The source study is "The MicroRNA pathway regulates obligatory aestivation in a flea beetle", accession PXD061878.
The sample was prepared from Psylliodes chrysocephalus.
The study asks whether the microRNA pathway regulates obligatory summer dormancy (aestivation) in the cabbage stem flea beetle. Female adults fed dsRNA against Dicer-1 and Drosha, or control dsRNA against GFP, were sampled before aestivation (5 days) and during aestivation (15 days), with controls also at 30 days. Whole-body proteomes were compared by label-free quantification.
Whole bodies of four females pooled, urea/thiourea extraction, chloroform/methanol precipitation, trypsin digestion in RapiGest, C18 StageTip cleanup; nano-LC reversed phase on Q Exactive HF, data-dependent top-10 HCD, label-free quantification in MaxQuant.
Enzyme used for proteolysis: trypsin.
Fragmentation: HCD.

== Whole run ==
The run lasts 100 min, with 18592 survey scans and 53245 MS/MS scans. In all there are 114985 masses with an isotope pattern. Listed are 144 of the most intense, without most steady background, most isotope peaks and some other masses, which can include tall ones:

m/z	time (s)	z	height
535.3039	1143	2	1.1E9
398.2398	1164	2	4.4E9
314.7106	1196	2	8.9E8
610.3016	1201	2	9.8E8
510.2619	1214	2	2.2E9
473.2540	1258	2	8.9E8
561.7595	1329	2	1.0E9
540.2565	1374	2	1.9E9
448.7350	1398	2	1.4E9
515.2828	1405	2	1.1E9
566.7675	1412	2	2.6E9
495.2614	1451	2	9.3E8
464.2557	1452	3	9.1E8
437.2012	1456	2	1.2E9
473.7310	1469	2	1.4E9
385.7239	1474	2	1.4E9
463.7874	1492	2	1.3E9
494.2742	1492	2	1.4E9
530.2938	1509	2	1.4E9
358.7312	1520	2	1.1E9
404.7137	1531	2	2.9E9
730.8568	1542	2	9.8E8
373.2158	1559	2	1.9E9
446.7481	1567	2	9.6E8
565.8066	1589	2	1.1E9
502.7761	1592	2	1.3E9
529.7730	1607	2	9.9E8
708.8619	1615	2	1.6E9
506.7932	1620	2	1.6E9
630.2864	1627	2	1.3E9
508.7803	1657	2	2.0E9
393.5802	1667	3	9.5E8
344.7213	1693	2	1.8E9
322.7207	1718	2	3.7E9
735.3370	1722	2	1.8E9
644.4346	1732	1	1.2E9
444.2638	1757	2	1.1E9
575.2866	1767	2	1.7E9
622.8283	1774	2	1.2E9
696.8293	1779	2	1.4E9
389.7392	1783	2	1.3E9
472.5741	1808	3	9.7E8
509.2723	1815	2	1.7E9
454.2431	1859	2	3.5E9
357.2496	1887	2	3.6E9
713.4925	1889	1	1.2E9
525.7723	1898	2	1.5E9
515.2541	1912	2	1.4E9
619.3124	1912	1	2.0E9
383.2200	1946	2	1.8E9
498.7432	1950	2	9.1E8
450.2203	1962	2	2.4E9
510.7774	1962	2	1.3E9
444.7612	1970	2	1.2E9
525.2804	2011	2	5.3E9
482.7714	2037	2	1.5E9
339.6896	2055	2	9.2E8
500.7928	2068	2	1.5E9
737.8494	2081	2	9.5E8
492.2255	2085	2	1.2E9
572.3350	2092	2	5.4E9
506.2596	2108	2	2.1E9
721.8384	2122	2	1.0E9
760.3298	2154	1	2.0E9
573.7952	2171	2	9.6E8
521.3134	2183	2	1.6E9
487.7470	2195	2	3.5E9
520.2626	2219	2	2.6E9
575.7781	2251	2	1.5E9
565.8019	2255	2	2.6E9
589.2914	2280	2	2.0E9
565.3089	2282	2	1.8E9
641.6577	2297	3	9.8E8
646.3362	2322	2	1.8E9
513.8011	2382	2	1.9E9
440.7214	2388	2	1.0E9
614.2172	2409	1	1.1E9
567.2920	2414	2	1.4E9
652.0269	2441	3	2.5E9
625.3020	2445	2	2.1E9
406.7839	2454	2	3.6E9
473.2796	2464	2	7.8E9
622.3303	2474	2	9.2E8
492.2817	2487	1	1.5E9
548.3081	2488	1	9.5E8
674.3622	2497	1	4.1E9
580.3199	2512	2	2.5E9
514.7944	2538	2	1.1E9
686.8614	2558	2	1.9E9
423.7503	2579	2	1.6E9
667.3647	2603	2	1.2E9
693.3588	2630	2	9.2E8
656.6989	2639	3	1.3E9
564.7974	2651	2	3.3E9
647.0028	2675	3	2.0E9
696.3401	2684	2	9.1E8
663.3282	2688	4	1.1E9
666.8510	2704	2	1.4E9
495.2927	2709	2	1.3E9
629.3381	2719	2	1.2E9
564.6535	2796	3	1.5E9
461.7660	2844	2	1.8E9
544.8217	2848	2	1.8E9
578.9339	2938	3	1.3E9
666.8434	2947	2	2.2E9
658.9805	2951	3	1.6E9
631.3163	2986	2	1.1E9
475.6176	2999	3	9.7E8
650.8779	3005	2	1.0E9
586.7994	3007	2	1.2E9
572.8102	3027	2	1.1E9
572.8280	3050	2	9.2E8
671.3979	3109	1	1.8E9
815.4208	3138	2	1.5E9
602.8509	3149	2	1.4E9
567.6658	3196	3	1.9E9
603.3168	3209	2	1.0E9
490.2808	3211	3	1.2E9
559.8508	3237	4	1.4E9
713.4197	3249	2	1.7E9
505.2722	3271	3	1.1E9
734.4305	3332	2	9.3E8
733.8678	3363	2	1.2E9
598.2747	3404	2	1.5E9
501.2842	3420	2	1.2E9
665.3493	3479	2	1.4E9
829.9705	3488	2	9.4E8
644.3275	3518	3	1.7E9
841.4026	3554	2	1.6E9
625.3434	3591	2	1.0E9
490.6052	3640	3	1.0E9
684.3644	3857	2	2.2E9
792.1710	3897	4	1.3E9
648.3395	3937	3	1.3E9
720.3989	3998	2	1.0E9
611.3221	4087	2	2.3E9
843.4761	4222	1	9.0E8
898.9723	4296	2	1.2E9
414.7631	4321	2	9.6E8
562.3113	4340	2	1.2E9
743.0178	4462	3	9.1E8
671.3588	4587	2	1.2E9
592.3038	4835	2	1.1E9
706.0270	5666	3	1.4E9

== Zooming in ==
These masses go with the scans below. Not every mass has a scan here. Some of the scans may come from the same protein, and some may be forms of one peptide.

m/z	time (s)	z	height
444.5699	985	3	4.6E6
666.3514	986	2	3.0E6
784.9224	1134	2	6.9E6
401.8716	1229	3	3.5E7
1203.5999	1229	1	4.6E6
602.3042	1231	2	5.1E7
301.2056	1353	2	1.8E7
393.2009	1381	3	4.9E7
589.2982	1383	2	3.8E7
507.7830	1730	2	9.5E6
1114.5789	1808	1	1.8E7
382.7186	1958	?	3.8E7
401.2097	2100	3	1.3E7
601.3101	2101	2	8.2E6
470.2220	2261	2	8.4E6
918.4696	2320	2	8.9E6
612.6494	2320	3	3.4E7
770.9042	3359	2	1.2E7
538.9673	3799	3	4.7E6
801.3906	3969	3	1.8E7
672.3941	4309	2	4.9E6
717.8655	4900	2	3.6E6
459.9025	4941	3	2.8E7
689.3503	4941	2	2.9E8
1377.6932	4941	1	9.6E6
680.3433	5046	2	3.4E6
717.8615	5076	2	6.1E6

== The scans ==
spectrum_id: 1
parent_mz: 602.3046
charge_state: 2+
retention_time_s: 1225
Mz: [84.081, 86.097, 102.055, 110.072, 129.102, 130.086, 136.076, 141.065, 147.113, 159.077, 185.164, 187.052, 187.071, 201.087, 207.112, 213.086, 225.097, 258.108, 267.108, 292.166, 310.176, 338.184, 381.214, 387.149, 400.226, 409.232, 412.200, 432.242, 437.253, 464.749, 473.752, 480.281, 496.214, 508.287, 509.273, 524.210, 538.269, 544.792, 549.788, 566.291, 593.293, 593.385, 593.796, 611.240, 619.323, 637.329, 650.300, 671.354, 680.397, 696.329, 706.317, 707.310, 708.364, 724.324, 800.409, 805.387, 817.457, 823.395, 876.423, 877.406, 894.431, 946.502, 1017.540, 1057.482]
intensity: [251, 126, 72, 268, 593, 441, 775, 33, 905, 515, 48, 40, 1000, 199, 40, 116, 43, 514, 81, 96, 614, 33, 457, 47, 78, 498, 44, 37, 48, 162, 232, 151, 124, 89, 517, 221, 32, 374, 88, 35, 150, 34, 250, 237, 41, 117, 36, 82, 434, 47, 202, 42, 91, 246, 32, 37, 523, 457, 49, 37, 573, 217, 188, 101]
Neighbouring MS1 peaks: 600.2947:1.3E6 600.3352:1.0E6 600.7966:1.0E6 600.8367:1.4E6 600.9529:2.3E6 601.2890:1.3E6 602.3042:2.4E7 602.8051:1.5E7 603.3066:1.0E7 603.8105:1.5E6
Ranked matches:
1) DAAEHSLVAYK (confident, 99%)
Protein: 14-3-3 protein epsilon (PSYICH_LOCUS3145, A0A9P0CH04)
Peak identities: {"imm. K-NH3": 84.081, "imm. L/I": 86.097, "imm. E": 102.055, "imm. H": 110.072, "y1-H2O": 129.102, "y1-NH3": 130.086, "imm. Y": 136.076, "y1": 147.113, "a2": 159.077, "b2": 187.071, "internal AE": 201.087, "internal HS": 225.097, "b3": 258.108, "internal EH": 267.108, "y2-H2O": 292.166, "y2": 310.176, "internal HSL": 338.184, "y3": 381.214, "b4": 387.149, "y7-H2O++": 400.226, "y7++": 409.232, "b8++": 412.200, "internal HSLV": 437.253, "y8-H2O++": 464.749, "y8++": 473.752, "y4": 480.281, "a5": 496.214, "y9++": 509.273, "b5": 524.210, "y10++": 544.792, "parent-H2O++": 593.293, "parent-NH3++": 593.796, "b6": 611.240, "y6": 680.397, "a7": 696.329, "b7-H2O": 706.317, "b7": 724.324, "b8-H2O": 805.387, "y7": 817.457, "b8": 823.395, "b9-H2O": 876.423, "b9": 894.431, "y8": 946.502, "y9": 1017.540}

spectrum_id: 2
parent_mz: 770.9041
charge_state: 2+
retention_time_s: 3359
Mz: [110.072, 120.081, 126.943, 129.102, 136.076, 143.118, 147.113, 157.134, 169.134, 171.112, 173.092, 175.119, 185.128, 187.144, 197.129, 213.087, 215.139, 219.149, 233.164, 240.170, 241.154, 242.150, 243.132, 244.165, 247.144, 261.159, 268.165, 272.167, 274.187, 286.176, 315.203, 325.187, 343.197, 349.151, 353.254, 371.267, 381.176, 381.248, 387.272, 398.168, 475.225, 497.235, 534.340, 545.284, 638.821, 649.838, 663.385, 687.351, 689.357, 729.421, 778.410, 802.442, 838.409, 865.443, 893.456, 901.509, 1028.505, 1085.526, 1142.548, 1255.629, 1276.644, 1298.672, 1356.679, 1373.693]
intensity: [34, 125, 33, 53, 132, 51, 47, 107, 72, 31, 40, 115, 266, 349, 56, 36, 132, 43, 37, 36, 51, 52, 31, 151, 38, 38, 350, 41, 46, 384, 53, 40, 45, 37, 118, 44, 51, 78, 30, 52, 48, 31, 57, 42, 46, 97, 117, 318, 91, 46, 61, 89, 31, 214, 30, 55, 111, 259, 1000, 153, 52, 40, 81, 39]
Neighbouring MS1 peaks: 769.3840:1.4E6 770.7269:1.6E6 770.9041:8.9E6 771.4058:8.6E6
Ranked matches:
1) LATIGGYSDEFIVR (confident, 99%)
Protein: Agenet-like domain-containing protein (PSYICH_LOCUS2203, A0A9P0CHW2)
Peak identities: {"imm. F": 120.081, "imm. Y": 136.076, "internal IG-CO": 143.118, "a2": 157.134, "internal IG": 171.112, "internal AT": 173.092, "y1": 175.119, "b2": 185.128, "internal TI-CO": 187.144, "internal TI-H2O": 197.129, "internal TI": 215.139, "b3-H2O": 268.165, "y2": 274.187, "b3": 286.176, "internal ATIG": 343.197, "b4-H2O": 381.248, "y3": 387.272, "y4": 534.340, "y5": 663.385, "y6": 778.410, "y7": 865.443, "y8": 1028.505, "y9": 1085.526, "y10": 1142.548, "y11": 1255.629, "y12": 1356.679}
Looks chimeric with: LFTQGYQVPPGETYTAIEAPK [z=3] - y1 147.113, y2 244.165, b2 261.159, y3 315.203, b7 838.409, y12 1276.644, y13 1373.693

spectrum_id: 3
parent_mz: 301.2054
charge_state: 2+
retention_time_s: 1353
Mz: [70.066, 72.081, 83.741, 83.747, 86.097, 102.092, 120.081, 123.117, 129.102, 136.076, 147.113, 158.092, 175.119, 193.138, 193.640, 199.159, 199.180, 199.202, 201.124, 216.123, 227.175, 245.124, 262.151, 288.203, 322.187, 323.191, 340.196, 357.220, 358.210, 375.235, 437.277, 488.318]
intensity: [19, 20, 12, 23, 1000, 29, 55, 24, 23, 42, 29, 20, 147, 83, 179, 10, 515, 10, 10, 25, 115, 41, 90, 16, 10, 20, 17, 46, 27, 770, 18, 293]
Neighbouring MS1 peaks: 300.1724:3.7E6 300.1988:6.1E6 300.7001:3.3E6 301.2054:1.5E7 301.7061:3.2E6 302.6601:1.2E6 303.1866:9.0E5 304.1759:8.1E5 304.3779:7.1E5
Ranked matches: unknown

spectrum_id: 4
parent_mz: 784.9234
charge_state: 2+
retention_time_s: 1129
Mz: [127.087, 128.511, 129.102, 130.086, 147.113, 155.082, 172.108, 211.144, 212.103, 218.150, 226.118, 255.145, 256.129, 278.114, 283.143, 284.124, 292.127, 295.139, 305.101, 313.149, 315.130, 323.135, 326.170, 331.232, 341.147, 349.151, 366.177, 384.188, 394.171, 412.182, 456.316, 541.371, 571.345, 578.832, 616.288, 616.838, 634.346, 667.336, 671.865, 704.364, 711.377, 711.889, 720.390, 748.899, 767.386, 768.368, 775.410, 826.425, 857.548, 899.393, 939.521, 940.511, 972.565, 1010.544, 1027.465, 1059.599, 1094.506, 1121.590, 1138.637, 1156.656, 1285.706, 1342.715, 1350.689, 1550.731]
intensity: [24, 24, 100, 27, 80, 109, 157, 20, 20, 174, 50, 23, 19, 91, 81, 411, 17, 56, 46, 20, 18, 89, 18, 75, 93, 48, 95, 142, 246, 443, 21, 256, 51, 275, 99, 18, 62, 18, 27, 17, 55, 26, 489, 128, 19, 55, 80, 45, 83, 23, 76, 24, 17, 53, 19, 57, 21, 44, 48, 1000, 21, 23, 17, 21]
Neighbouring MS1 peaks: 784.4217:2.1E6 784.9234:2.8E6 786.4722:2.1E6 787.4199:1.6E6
Ranked matches: unassigned

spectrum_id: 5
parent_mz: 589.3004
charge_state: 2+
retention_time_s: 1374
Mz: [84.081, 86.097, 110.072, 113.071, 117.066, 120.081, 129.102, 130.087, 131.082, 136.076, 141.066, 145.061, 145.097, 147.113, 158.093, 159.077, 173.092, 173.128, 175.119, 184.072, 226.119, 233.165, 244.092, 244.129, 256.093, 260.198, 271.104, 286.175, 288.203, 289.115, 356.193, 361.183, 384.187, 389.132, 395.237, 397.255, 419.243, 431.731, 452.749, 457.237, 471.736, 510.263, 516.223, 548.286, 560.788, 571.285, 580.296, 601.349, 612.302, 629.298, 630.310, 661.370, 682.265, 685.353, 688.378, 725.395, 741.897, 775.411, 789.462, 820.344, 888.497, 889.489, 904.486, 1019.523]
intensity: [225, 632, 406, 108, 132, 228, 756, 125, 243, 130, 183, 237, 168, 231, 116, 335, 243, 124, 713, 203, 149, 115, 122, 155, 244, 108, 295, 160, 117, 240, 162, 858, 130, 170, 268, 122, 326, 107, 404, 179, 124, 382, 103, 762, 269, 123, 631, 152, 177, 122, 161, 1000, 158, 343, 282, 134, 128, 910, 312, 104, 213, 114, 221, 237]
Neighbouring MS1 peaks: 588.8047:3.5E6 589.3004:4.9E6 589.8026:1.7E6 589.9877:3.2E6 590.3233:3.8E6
Ranked matches:
1) GTDDKLEMIR (confident, 99%)
Protein: 14-3-3 protein epsilon (PSYICH_LOCUS3145, A0A9P0CH04)
Peak identities: {"imm. K-NH3": 84.081, "imm. L/I": 86.097, "a2": 131.082, "b2-H2O": 141.066, "y1-NH3": 158.093, "b2": 159.077, "y1": 175.119, "internal DK": 244.129, "b3-H2O": 256.093, "y2": 288.203, "b4": 389.132, "y6++": 395.237, "y3": 419.243, "y7++": 452.749, "y8++": 510.263, "y4": 548.286, "y9++": 560.788, "parent-H2O++": 580.296, "b6-H2O": 612.302, "b6": 630.310, "y5": 661.370, "y6": 789.462, "y7": 904.486, "y8": 1019.523}
Looks chimeric with: GSGSISSGFHLK [z=2] - b2 145.061, y1 147.113, y2 260.198, b4 289.115, y3 397.255, y5 601.349, y6 688.378, y7 775.411, y8 888.497

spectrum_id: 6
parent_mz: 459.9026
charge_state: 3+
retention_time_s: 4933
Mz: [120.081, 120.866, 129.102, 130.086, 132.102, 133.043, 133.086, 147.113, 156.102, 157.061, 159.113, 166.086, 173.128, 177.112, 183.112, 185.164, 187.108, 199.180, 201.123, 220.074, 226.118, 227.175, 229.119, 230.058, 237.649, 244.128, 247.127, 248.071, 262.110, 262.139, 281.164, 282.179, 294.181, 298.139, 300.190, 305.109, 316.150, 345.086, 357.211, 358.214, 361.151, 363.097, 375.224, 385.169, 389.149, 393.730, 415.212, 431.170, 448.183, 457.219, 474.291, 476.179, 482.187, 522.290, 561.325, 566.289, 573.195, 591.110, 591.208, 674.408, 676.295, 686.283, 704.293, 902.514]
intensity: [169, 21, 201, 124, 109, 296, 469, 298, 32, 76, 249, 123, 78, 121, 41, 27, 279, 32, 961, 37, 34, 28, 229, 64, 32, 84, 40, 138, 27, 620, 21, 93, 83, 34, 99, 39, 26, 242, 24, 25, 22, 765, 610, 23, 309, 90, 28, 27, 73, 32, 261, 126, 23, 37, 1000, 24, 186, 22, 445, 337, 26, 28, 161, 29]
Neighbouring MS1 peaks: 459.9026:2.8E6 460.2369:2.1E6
Ranked matches:
1) DIC[+57.0215]SDILSVLDK (confident, 99%)
Protein: 14-3-3 protein epsilon (PSYICH_LOCUS3145, A0A9P0CH04)
Peak identities: {"y1-H2O": 129.102, "y1-NH3": 130.086, "imm. C(cam)": 133.043, "y1": 147.113, "internal SV-CO": 159.113, "internal SV": 187.108, "internal IL-CO": 199.180, "a2": 201.123, "internal C[+57.0215]S-CO": 220.074, "internal IL": 227.175, "b2": 229.119, "internal C[+57.0215]S-H2O": 230.058, "y4++": 237.649, "y2-H2O": 244.128, "internal C[+57.0215]S": 248.071, "y2": 262.139, "y5++": 281.164, "internal LSV-H2O": 282.179, "internal SDI-H2O": 298.139, "internal LSV": 300.190, "internal SDI": 316.150, "internal C[+57.0215]SD-H2O": 345.086, "y3-H2O": 357.211, "a3": 361.151, "internal C[+57.0215]SD": 363.097, "y3": 375.224, "b3": 389.149, "a4": 448.183, "y4": 474.291, "b4": 476.179, "y5": 561.325, "y10-H2O++": 566.289, "b5-H2O": 573.195, "b5": 591.208, "y6": 674.408, "a6": 676.295, "b6-H2O": 686.283, "b6": 704.293, "y8": 902.514}

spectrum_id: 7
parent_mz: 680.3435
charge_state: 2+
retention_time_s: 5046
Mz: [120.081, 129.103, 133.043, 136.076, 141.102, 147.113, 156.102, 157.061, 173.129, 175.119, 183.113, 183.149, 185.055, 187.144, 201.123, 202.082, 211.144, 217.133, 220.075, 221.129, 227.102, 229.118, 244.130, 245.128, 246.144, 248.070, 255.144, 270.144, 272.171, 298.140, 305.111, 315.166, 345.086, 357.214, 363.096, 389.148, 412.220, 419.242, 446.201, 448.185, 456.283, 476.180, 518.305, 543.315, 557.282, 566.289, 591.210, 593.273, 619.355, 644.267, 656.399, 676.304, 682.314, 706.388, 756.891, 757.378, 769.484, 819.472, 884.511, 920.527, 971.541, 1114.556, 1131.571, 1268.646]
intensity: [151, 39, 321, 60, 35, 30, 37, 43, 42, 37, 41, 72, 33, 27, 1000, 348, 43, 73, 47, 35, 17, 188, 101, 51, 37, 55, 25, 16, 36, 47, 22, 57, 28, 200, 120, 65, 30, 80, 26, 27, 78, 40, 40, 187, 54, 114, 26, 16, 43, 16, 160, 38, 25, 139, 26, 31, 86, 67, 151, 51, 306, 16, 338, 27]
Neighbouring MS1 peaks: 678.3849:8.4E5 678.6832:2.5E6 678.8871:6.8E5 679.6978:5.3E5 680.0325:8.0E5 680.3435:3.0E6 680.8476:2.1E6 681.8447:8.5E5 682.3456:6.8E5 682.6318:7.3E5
Compared with scan 6, this peptide measures about 18.01 Da lighter. Recurring here: scan 6's b2, b3, b4, b5 and y1. Shifted by that mass: that scan's y2 to 244.130, y3 to 357.214, y4 to 456.283, y5 to 543.315, y6 to 656.399.
Ranked matches:
1) DIC[+57.0215]SDILSVLD[-18.0106]K (fairly confident, 90%)
Protein: 14-3-3 protein epsilon (PSYICH_LOCUS3145, A0A9P0CH04)
Peak identities: {"y1-H2O": 129.103, "imm. C(cam)": 133.043, "y1": 147.113, "a2": 201.123, "internal C[+57.0215]S-CO": 220.075, "y2-NH3": 227.102, "b2": 229.118, "y2": 244.130, "internal C[+57.0215]S": 248.070, "internal C[+57.0215]SD-H2O": 345.086, "y3": 357.214, "internal C[+57.0215]SD": 363.096, "b3": 389.148, "a4": 448.185, "y4": 456.283, "b4": 476.180, "y5": 543.315, "y10-H2O++": 557.282, "y10++": 566.289, "b5": 591.210, "y6": 656.399, "y7": 769.484, "y8": 884.511, "y9": 971.541, "y10-NH3": 1114.556, "y10": 1131.571}

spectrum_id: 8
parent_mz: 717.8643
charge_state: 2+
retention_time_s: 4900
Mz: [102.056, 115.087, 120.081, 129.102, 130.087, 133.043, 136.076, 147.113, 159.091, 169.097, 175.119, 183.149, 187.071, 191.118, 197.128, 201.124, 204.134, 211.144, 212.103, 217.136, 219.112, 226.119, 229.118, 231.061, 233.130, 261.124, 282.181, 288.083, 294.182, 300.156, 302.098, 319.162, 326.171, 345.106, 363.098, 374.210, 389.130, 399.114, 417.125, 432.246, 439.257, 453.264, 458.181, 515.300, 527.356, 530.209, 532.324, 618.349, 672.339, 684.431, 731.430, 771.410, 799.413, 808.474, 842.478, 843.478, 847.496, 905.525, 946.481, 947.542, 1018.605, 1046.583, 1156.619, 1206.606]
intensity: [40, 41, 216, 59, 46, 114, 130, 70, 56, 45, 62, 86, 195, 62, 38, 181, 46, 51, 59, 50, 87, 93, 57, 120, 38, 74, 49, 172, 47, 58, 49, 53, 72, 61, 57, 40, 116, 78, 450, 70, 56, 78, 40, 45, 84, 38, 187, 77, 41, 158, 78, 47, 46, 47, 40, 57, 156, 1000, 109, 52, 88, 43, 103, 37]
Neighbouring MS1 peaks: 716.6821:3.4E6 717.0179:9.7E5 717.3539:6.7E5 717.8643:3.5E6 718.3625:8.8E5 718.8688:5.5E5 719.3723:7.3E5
Ranked matches:
1) DIC[+57.0215]SDILSVLD[+57.0215]K (tentative, 40%)
Protein: 14-3-3 protein epsilon (PSYICH_LOCUS3145, A0A9P0CH04), if the peptide is right
Peak identities: {"y1-H2O": 129.102, "y1-NH3": 130.087, "imm. C(cam)": 133.043, "y1": 147.113, "a2": 201.124, "b2": 229.118, "y2": 319.162, "y3": 432.246, "y5": 618.349, "y6": 731.430, "y9": 1046.583, "y10": 1206.606}

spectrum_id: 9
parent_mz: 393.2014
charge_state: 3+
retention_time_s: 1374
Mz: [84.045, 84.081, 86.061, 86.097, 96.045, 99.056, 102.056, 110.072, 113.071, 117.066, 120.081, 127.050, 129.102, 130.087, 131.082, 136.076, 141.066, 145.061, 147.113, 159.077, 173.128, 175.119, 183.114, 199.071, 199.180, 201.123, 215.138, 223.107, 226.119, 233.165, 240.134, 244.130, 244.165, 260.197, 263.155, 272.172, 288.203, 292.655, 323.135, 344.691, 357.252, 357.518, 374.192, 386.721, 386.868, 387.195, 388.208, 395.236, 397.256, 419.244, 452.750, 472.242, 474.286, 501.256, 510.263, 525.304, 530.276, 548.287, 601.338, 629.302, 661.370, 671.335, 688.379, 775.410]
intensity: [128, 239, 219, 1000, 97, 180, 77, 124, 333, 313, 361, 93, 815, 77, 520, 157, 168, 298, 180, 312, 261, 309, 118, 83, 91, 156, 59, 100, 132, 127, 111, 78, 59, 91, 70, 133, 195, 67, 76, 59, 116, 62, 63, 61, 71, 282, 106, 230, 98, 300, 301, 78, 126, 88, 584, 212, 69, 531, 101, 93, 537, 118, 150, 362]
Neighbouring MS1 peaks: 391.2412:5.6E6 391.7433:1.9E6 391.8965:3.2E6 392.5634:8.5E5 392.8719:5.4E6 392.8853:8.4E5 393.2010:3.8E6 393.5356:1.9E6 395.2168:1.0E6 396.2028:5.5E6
Same neutral mass as scan 5, in a different charge state and at about the same time. Shared peaks include scan 5's y1, y2, y3, y4, y5, y6++, y7++ and y8++.
Ranked matches:
1) GTDDKLEMIR (confident, 99%)
Protein: 14-3-3 protein epsilon (PSYICH_LOCUS3145, A0A9P0CH04)
Peak identities: {"imm. E-H2O": 84.045, "imm. K-NH3": 84.081, "imm. L/I": 86.097, "imm. E": 102.056, "a2": 131.082, "b2-H2O": 141.066, "b2": 159.077, "y1": 175.119, "internal DK": 244.130, "y2": 288.203, "y9+++": 374.192, "y6-NH3++": 386.721, "parent-H2O+++": 387.195, "y6++": 395.236, "y3": 419.244, "y7++": 452.750, "internal DDKL": 472.242, "y8-H2O++": 501.256, "y8++": 510.263, "y4-H2O": 530.276, "y4": 548.287, "y5": 661.370}

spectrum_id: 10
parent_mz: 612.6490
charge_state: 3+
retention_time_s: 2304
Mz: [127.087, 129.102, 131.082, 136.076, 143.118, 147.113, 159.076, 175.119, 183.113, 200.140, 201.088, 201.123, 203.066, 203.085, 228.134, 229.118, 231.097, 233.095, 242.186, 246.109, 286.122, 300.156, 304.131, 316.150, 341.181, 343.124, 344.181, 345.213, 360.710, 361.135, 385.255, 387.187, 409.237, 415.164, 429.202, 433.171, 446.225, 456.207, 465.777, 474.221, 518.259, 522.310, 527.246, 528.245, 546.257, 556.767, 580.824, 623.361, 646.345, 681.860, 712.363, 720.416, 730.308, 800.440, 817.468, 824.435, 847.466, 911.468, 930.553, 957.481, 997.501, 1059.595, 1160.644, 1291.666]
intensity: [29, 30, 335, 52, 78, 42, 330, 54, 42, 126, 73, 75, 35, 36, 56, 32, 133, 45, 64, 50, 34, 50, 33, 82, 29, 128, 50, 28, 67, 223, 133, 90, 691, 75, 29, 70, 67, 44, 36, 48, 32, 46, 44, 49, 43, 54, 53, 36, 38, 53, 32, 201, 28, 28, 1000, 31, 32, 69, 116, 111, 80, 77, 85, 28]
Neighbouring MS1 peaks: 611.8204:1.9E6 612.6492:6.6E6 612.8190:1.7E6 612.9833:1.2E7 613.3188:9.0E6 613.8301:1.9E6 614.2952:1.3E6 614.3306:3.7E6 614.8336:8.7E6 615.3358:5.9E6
Ranked matches:
1) SASDIAMTELPPTHPIR (confident, 99%)
Protein: 14-3-3 protein epsilon (PSYICH_LOCUS3145, A0A9P0CH04)
Peak identities: {"a2": 131.082, "b2": 159.076, "y1": 175.119, "internal DI-CO": 201.123, "internal SD": 203.066, "internal AM": 203.085, "internal DI": 229.118, "internal TE": 231.097, "internal MT": 233.095, "b3": 246.109, "internal AMT-H2O": 286.122, "internal DIA": 300.156, "internal AMT": 304.131, "internal SDI": 316.150, "b4-H2O": 343.124, "internal TEL": 344.181, "y6++": 360.710, "b4": 361.135, "y3": 385.255, "internal ASDI": 387.187, "y7++": 409.237, "a5": 446.225, "b5-H2O": 456.207, "y8++": 465.777, "b5": 474.221, "y4": 522.310, "b6-H2O": 527.246, "y10++": 580.824, "y5": 623.361, "y11++": 646.345, "y12++": 681.860, "y6": 720.416, "y7-NH3": 800.440, "y7": 817.468, "y8": 930.553, "y9": 1059.595, "y10": 1160.644}

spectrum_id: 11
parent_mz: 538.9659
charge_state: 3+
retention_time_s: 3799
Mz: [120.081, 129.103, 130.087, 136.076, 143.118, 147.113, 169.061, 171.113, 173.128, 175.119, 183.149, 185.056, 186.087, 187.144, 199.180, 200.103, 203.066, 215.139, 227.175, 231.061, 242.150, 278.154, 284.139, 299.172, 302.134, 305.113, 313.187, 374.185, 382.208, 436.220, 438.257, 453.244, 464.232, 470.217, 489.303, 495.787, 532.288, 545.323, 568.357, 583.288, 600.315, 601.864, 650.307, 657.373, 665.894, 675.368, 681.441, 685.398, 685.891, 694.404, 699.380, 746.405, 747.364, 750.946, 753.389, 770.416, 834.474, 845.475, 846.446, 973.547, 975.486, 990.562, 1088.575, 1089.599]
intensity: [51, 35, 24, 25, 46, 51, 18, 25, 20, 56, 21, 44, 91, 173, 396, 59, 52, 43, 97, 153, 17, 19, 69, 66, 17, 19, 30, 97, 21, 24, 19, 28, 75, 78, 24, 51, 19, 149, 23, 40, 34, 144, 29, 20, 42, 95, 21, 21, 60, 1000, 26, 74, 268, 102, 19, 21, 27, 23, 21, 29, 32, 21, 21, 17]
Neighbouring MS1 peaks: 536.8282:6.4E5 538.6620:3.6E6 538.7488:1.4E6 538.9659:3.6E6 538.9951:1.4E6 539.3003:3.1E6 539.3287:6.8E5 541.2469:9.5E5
Ranked matches:
1) TLAQLLDSIQFHTK (fairly confident, 90%)
Protein: Membrane-associated protein Hem (PSYICH_LOCUS2994, A0A9P0CH16)
Peak identities: {"imm. F": 120.081, "y1-H2O": 129.103, "y1-NH3": 130.087, "y1": 147.113, "a2": 187.144, "b2": 215.139, "y4": 532.288, "b12-H2O++": 675.368, "y8": 975.486, "y9": 1088.575}

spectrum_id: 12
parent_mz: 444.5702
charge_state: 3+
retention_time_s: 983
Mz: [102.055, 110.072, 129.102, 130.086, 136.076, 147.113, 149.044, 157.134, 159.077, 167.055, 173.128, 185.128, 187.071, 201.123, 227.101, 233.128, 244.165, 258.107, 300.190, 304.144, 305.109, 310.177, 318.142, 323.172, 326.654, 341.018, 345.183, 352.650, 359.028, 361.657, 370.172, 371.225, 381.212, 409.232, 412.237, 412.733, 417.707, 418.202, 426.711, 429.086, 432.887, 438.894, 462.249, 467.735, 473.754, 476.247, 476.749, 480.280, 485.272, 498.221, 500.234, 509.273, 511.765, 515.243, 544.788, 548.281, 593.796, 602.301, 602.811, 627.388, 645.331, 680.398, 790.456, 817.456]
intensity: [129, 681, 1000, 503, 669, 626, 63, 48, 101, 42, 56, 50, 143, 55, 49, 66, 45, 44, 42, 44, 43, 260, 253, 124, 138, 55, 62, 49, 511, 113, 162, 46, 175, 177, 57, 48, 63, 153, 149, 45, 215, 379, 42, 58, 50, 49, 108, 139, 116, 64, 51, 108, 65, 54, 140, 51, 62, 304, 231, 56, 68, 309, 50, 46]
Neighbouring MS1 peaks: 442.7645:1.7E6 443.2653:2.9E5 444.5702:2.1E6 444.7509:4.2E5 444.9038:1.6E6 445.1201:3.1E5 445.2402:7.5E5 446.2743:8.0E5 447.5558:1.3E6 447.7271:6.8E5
Relative to scan 1, the neutral mass is about 128.09 Da heavier. Recurring here: that scan's y3, y4, y6, y7, y7++, y8++, y9++ and y10++. Shifted by that mass, divided by the ion's charge: scan 1's b4 to 515.243 (b5 here), b8++ to 476.247 (b9++ here).
Ranked matches:
1) KDAAEHSLVAYK (confident, 99%)
Protein: 14-3-3 protein epsilon (PSYICH_LOCUS3145, A0A9P0CH04)
Peak identities: {"imm. E": 102.055, "imm. H": 110.072, "y1-H2O": 129.102, "y1-NH3": 130.086, "imm. Y": 136.076, "y1": 147.113, "internal DA-CO": 159.077, "internal SL-CO": 173.128, "internal DA": 187.071, "internal SL": 201.123, "b2-NH3": 227.101, "internal DAA": 258.107, "internal SLV": 300.190, "y2": 310.177, "b6-NH3++": 318.142, "b6++": 326.654, "b7-NH3++": 361.657, "b7++": 370.172, "internal SLVA": 371.225, "y3": 381.212, "y7++": 409.232, "b8-H2O++": 417.707, "b8-NH3++": 418.202, "b8++": 426.711, "parent-NH3+++": 438.894, "b9-NH3++": 467.735, "y8++": 473.754, "b9++": 476.247, "y4": 480.280, "b5-NH3": 498.221, "y9++": 509.273, "b10++": 511.765, "b5": 515.243, "y10++": 544.788, "y11-NH3++": 593.796, "y11++": 602.301, "y6": 680.398, "y7": 817.456}

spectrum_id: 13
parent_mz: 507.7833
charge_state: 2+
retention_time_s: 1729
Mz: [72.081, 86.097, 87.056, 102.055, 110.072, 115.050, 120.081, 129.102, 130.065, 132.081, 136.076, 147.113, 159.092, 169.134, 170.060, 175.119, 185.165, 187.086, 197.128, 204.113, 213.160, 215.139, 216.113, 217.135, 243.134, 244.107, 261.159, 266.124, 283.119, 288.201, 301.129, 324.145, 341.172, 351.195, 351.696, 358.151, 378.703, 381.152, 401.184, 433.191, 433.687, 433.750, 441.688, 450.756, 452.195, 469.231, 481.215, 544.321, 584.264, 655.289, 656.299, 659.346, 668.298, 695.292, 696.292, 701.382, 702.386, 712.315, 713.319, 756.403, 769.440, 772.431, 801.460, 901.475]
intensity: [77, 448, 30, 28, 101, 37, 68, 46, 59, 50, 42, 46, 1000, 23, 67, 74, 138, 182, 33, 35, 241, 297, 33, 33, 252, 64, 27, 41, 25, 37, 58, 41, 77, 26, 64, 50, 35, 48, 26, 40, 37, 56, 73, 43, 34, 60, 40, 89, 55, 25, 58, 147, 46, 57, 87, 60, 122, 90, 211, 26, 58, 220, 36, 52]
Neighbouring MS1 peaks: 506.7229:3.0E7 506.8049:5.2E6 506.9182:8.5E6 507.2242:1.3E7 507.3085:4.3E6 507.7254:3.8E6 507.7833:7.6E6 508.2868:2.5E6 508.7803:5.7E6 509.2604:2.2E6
Ranked matches:
1) LEIDQQLR (confident, 99%)
Protein: Agenet-like domain-containing protein (PSYICH_LOCUS2203, A0A9P0CHW2)
Peak identities: {"imm. L/I": 86.097, "imm. E": 102.055, "y1": 175.119, "a2": 215.139, "b2": 243.134, "y2": 288.201, "y4": 544.321, "y5": 659.346, "y6": 772.431, "y7": 901.475}

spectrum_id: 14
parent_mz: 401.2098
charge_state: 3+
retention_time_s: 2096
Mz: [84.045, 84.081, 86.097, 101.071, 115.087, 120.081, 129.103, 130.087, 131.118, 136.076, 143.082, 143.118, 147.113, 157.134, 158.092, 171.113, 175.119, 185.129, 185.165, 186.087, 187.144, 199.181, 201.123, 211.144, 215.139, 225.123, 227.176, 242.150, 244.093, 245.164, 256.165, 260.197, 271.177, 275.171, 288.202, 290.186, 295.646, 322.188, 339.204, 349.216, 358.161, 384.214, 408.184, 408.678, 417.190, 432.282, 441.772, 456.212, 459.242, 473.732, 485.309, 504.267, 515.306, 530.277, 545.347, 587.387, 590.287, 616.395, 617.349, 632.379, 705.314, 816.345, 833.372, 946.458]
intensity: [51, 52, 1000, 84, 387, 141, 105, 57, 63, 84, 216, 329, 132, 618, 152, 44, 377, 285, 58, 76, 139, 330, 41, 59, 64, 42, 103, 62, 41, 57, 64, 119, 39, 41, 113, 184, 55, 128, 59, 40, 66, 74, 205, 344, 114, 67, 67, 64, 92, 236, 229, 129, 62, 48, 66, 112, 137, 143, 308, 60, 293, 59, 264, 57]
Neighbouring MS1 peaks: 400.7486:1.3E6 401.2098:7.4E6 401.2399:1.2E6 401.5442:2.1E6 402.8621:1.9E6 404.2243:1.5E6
Ranked matches:
1) AALLQDMHFR (confident, 99%)
Protein: Agenet-like domain-containing protein (PSYICH_LOCUS2203, A0A9P0CHW2)
Peak identities: {"imm. Q-NH3": 84.045, "imm. L/I": 86.097, "imm. Q": 101.071, "a2": 115.087, "imm. F": 120.081, "b2": 143.082, "internal AL-CO": 157.134, "y1-NH3": 158.092, "y1": 175.119, "internal AL": 185.129, "internal LL-CO": 199.181, "internal LL": 227.176, "internal LQ": 242.150, "internal QD": 244.093, "b3": 256.165, "y4++": 295.646, "y2": 322.188, "y6-H2O++": 408.184, "y6-NH3++": 408.678, "y6++": 417.190, "y3": 459.242, "y7++": 473.732, "y8++": 530.277, "y4": 590.287, "y5": 705.314, "y6-NH3": 816.345, "y6": 833.372, "y7": 946.458}

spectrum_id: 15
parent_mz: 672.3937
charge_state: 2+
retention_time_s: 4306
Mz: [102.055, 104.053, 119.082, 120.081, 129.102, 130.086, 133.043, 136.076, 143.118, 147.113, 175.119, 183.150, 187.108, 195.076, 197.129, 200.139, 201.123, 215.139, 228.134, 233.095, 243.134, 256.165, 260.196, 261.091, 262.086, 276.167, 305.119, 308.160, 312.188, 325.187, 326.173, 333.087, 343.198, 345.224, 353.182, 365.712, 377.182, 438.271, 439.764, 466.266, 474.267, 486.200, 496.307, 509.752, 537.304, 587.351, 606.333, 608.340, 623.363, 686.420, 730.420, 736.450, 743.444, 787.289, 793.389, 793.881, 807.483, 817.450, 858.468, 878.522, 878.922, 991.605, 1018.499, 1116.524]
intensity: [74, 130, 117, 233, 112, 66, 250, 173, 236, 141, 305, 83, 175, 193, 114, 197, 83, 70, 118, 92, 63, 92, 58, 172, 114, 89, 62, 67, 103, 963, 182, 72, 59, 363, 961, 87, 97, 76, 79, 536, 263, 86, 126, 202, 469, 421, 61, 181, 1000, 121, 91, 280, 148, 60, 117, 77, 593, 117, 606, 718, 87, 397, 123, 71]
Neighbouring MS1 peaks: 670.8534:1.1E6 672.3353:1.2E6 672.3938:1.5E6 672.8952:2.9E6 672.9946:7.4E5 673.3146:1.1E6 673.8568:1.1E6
Ranked matches:
1) [-17.0265]-QAGILAALPHLTR (confident, 99%)
Protein: Major facilitator superfamily (MFS) profile domain-containing protein (PSYICH_LOCUS10131, A0A9P0D0V8)
Peak identities: {"y1": 175.119, "internal LT-H2O": 197.129, "internal LT": 215.139, "internal LAA": 256.165, "y2": 276.167, "a4": 325.187, "b4": 353.182, "a5": 438.271, "y8++": 439.764, "b5": 466.266, "y9++": 496.307, "b6": 537.304, "y5-NH3": 606.333, "b7": 608.340, "y5": 623.363, "y6": 736.450, "y7": 807.483, "y8": 878.522, "y9": 991.605}

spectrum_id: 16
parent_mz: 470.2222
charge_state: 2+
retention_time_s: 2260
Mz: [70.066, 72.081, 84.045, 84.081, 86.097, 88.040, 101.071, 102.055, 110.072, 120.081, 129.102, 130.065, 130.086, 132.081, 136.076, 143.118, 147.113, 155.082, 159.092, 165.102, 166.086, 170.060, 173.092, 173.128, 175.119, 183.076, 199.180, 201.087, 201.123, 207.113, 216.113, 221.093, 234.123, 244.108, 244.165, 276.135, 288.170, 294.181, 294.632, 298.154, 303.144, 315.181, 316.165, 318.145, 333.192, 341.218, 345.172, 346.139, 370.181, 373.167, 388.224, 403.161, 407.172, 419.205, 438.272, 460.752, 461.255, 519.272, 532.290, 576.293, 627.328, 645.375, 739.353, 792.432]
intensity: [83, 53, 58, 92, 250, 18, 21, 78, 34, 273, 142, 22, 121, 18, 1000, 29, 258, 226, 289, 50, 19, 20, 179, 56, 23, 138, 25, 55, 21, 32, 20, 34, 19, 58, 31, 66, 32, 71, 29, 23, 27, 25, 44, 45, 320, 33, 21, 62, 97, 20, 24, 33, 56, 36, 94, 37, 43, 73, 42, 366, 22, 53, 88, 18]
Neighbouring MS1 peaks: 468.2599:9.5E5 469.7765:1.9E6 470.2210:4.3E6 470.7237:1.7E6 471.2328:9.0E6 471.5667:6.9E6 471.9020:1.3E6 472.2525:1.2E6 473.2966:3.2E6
Ranked matches:
1) EAYGWWK (confident, 99%)
Protein: Agenet-like domain-containing protein (PSYICH_LOCUS2203, A0A9P0CHW2)
Peak identities: {"imm. E-H2O": 84.045, "imm. K-NH3": 84.081, "a1": 102.055, "y1-H2O": 129.102, "y1-NH3": 130.086, "imm. Y": 136.076, "y1": 147.113, "imm. W": 159.092, "a2": 173.092, "b2-H2O": 183.076, "b2": 201.087, "internal GW-CO": 216.113, "internal YG": 221.093, "internal GW": 244.108, "y2-H2O": 315.181, "y2-NH3": 316.165, "y2": 333.192, "internal WW-CO": 345.172, "b3-H2O": 346.139, "y5++": 370.181, "internal WW": 373.167, "b4-H2O": 403.161, "internal YGW": 407.172, "y3": 519.272, "y4": 576.293, "y5": 739.353}

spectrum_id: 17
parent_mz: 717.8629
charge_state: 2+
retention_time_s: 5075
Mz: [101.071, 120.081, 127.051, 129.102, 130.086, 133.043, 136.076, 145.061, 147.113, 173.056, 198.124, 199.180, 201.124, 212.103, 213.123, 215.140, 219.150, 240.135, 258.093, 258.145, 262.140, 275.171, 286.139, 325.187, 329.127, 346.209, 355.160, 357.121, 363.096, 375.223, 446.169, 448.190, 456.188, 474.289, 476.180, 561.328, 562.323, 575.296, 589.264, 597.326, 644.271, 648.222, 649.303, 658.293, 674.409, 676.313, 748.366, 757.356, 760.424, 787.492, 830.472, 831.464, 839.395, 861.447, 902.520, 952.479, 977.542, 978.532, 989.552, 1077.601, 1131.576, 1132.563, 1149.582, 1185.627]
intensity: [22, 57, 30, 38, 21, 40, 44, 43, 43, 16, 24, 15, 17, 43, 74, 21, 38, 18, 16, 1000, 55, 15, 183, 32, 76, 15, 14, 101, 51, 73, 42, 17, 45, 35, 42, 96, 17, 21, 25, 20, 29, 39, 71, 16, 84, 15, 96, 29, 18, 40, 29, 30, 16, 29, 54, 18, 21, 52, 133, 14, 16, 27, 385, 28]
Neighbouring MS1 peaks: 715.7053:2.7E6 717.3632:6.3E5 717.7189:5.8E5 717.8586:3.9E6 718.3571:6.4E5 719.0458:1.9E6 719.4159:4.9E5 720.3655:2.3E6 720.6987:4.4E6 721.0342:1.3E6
Compared with scan 6, this peptide measures about 57.03 Da heavier. Shared peaks include that scan's y1, y2, y3, y4, y5, y6 and y8. Moved by the same mass: scan 6's b2 to 286.139, b3 to 446.169.
Ranked matches:
1) [+57.0215]-DIC[+57.0215]SDILSVLDK (leaning, 75%)
2) D[+57.0215]IC[+57.0215]SDILSVLDK (doubtful, 10%)
Protein: 14-3-3 protein epsilon (PSYICH_LOCUS3145, A0A9P0CH04)
Peak identities for the leading candidate: {"y1-H2O": 129.102, "y1-NH3": 130.086, "imm. C(cam)": 133.043, "a1": 145.061, "y1": 147.113, "b1": 173.056, "internal LS": 201.124, "a2": 258.145, "y2": 262.140, "b2": 286.139, "internal C[+57.0215]SD": 363.096, "y3": 375.223, "b3": 446.169, "y4": 474.289, "internal IC[+57.0215]SD": 476.180, "y5": 561.328, "y10++": 575.296, "y6": 674.409, "y7": 787.492, "y8": 902.520, "y9": 989.552, "y10-H2O": 1131.576, "y10-NH3": 1132.563, "y10": 1149.582}

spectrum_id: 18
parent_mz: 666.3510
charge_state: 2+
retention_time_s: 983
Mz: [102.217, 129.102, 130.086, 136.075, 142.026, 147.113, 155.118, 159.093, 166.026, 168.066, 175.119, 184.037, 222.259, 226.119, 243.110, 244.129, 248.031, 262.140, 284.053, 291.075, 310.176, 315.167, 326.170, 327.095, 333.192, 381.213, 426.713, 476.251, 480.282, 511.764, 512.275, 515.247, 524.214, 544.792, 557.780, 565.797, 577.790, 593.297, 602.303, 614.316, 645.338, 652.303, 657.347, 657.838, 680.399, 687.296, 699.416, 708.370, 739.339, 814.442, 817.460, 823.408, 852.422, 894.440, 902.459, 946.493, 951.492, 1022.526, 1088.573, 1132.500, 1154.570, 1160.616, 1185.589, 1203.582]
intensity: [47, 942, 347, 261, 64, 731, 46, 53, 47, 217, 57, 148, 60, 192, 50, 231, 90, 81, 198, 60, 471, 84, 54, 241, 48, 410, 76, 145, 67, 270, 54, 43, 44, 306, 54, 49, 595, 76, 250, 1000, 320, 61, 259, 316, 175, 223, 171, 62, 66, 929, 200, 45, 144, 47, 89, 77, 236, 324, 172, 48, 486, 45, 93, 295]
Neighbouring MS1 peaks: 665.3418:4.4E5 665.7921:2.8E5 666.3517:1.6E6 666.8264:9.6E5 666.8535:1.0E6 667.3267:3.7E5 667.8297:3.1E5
The same neutral mass as scan 12, at another charge and at about the same time. Shared peaks include that scan's y1, y2, y3, y4, y6, y7, y10++ and y11++.
Ranked matches:
1) KDAAEHSLVAYK (confident, 99%)
Protein: 14-3-3 protein epsilon (PSYICH_LOCUS3145, A0A9P0CH04)
Peak identities: {"y1-H2O": 129.102, "y1-NH3": 130.086, "imm. Y": 136.075, "y1": 147.113, "b2-H2O": 226.119, "b2": 244.129, "y2": 310.176, "b3": 315.167, "y3": 381.213, "b8++": 426.713, "b9++": 476.251, "y4": 480.282, "b10++": 511.764, "b5": 515.247, "y10++": 544.792, "b11++": 593.297, "y11++": 602.303, "b6": 652.303, "parent-H2O++": 657.347, "parent-NH3++": 657.838, "y6": 680.399, "b7": 739.339, "y7": 817.460, "b8": 852.422, "y8": 946.493, "b9": 951.492, "b10": 1022.526, "y10": 1088.573, "b11": 1185.589}

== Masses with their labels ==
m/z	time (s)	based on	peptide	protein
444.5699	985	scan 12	KDAAEHSLVAYK	14-3-3 protein epsilon (A0A9P0CH04)
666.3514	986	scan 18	KDAAEHSLVAYK	14-3-3 protein epsilon (A0A9P0CH04)
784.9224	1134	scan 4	no label	-
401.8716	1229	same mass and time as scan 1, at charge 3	DAAEHSLVAYK	14-3-3 protein epsilon (A0A9P0CH04)
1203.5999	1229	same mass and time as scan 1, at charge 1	DAAEHSLVAYK	14-3-3 protein epsilon (A0A9P0CH04)
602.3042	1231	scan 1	DAAEHSLVAYK	14-3-3 protein epsilon (A0A9P0CH04)
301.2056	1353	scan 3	no label	-
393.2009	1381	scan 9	GTDDKLEMIR	14-3-3 protein epsilon (A0A9P0CH04)
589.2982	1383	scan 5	GTDDKLEMIR	14-3-3 protein epsilon (A0A9P0CH04)
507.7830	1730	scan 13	LEIDQQLR	Agenet-like domain-containing protein (A0A9P0CHW2)
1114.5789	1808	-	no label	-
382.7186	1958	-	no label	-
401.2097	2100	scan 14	AALLQDMHFR	Agenet-like domain-containing protein (A0A9P0CHW2)
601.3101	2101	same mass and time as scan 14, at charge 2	AALLQDMHFR	Agenet-like domain-containing protein (A0A9P0CHW2)
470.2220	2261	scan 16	EAYGWWK	Agenet-like domain-containing protein (A0A9P0CHW2)
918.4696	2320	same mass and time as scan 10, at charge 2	SASDIAMTELPPTHPIR	14-3-3 protein epsilon (A0A9P0CH04)
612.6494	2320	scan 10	SASDIAMTELPPTHPIR	14-3-3 protein epsilon (A0A9P0CH04)
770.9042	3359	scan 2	LATIGGYSDEFIVR	Agenet-like domain-containing protein (A0A9P0CHW2)
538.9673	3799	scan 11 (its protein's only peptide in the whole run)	TLAQLLDSIQFHTK	Membrane-associated protein Hem (A0A9P0CH16) (rests on one peptide)
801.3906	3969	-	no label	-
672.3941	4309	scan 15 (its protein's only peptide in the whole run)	[-17.0265]-QAGILAALPHLTR	Major facilitator superfamily (MFS) profile domain-containing protein (A0A9P0D0V8) (rests on one peptide)
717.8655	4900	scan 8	DIC[+57.0215]SDILSVLD[+57.0215]K (only a guess)	14-3-3 protein epsilon (A0A9P0CH04), if the peptide is right
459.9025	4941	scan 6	DIC[+57.0215]SDILSVLDK	14-3-3 protein epsilon (A0A9P0CH04)
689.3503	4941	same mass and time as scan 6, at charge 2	DIC[+57.0215]SDILSVLDK	14-3-3 protein epsilon (A0A9P0CH04)
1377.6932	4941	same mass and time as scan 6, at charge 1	DIC[+57.0215]SDILSVLDK	14-3-3 protein epsilon (A0A9P0CH04)
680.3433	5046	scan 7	DIC[+57.0215]SDILSVLD[-18.0106]K	14-3-3 protein epsilon (A0A9P0CH04)
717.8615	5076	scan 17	[+57.0215]-DIC[+57.0215]SDILSVLDK (site uncertain)	14-3-3 protein epsilon (A0A9P0CH04)

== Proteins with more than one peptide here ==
- Scans 1, 5, 6, 7, 9, 10, 12, 17 and 18: 5 peptides of 14-3-3 protein epsilon (PSYICH_LOCUS3145, A0A9P0CH04). These scans cover residues 74-83, 95-106 and 142-170 of its 256 residues. Scan 8 may belong here too.
- Scans 2, 13, 14 and 16: 4 peptides of Agenet-like domain-containing protein (PSYICH_LOCUS2203, A0A9P0CHW2). These scans cover residues 103-109, 209-218, 242-255 and 400-407 of its 619 residues.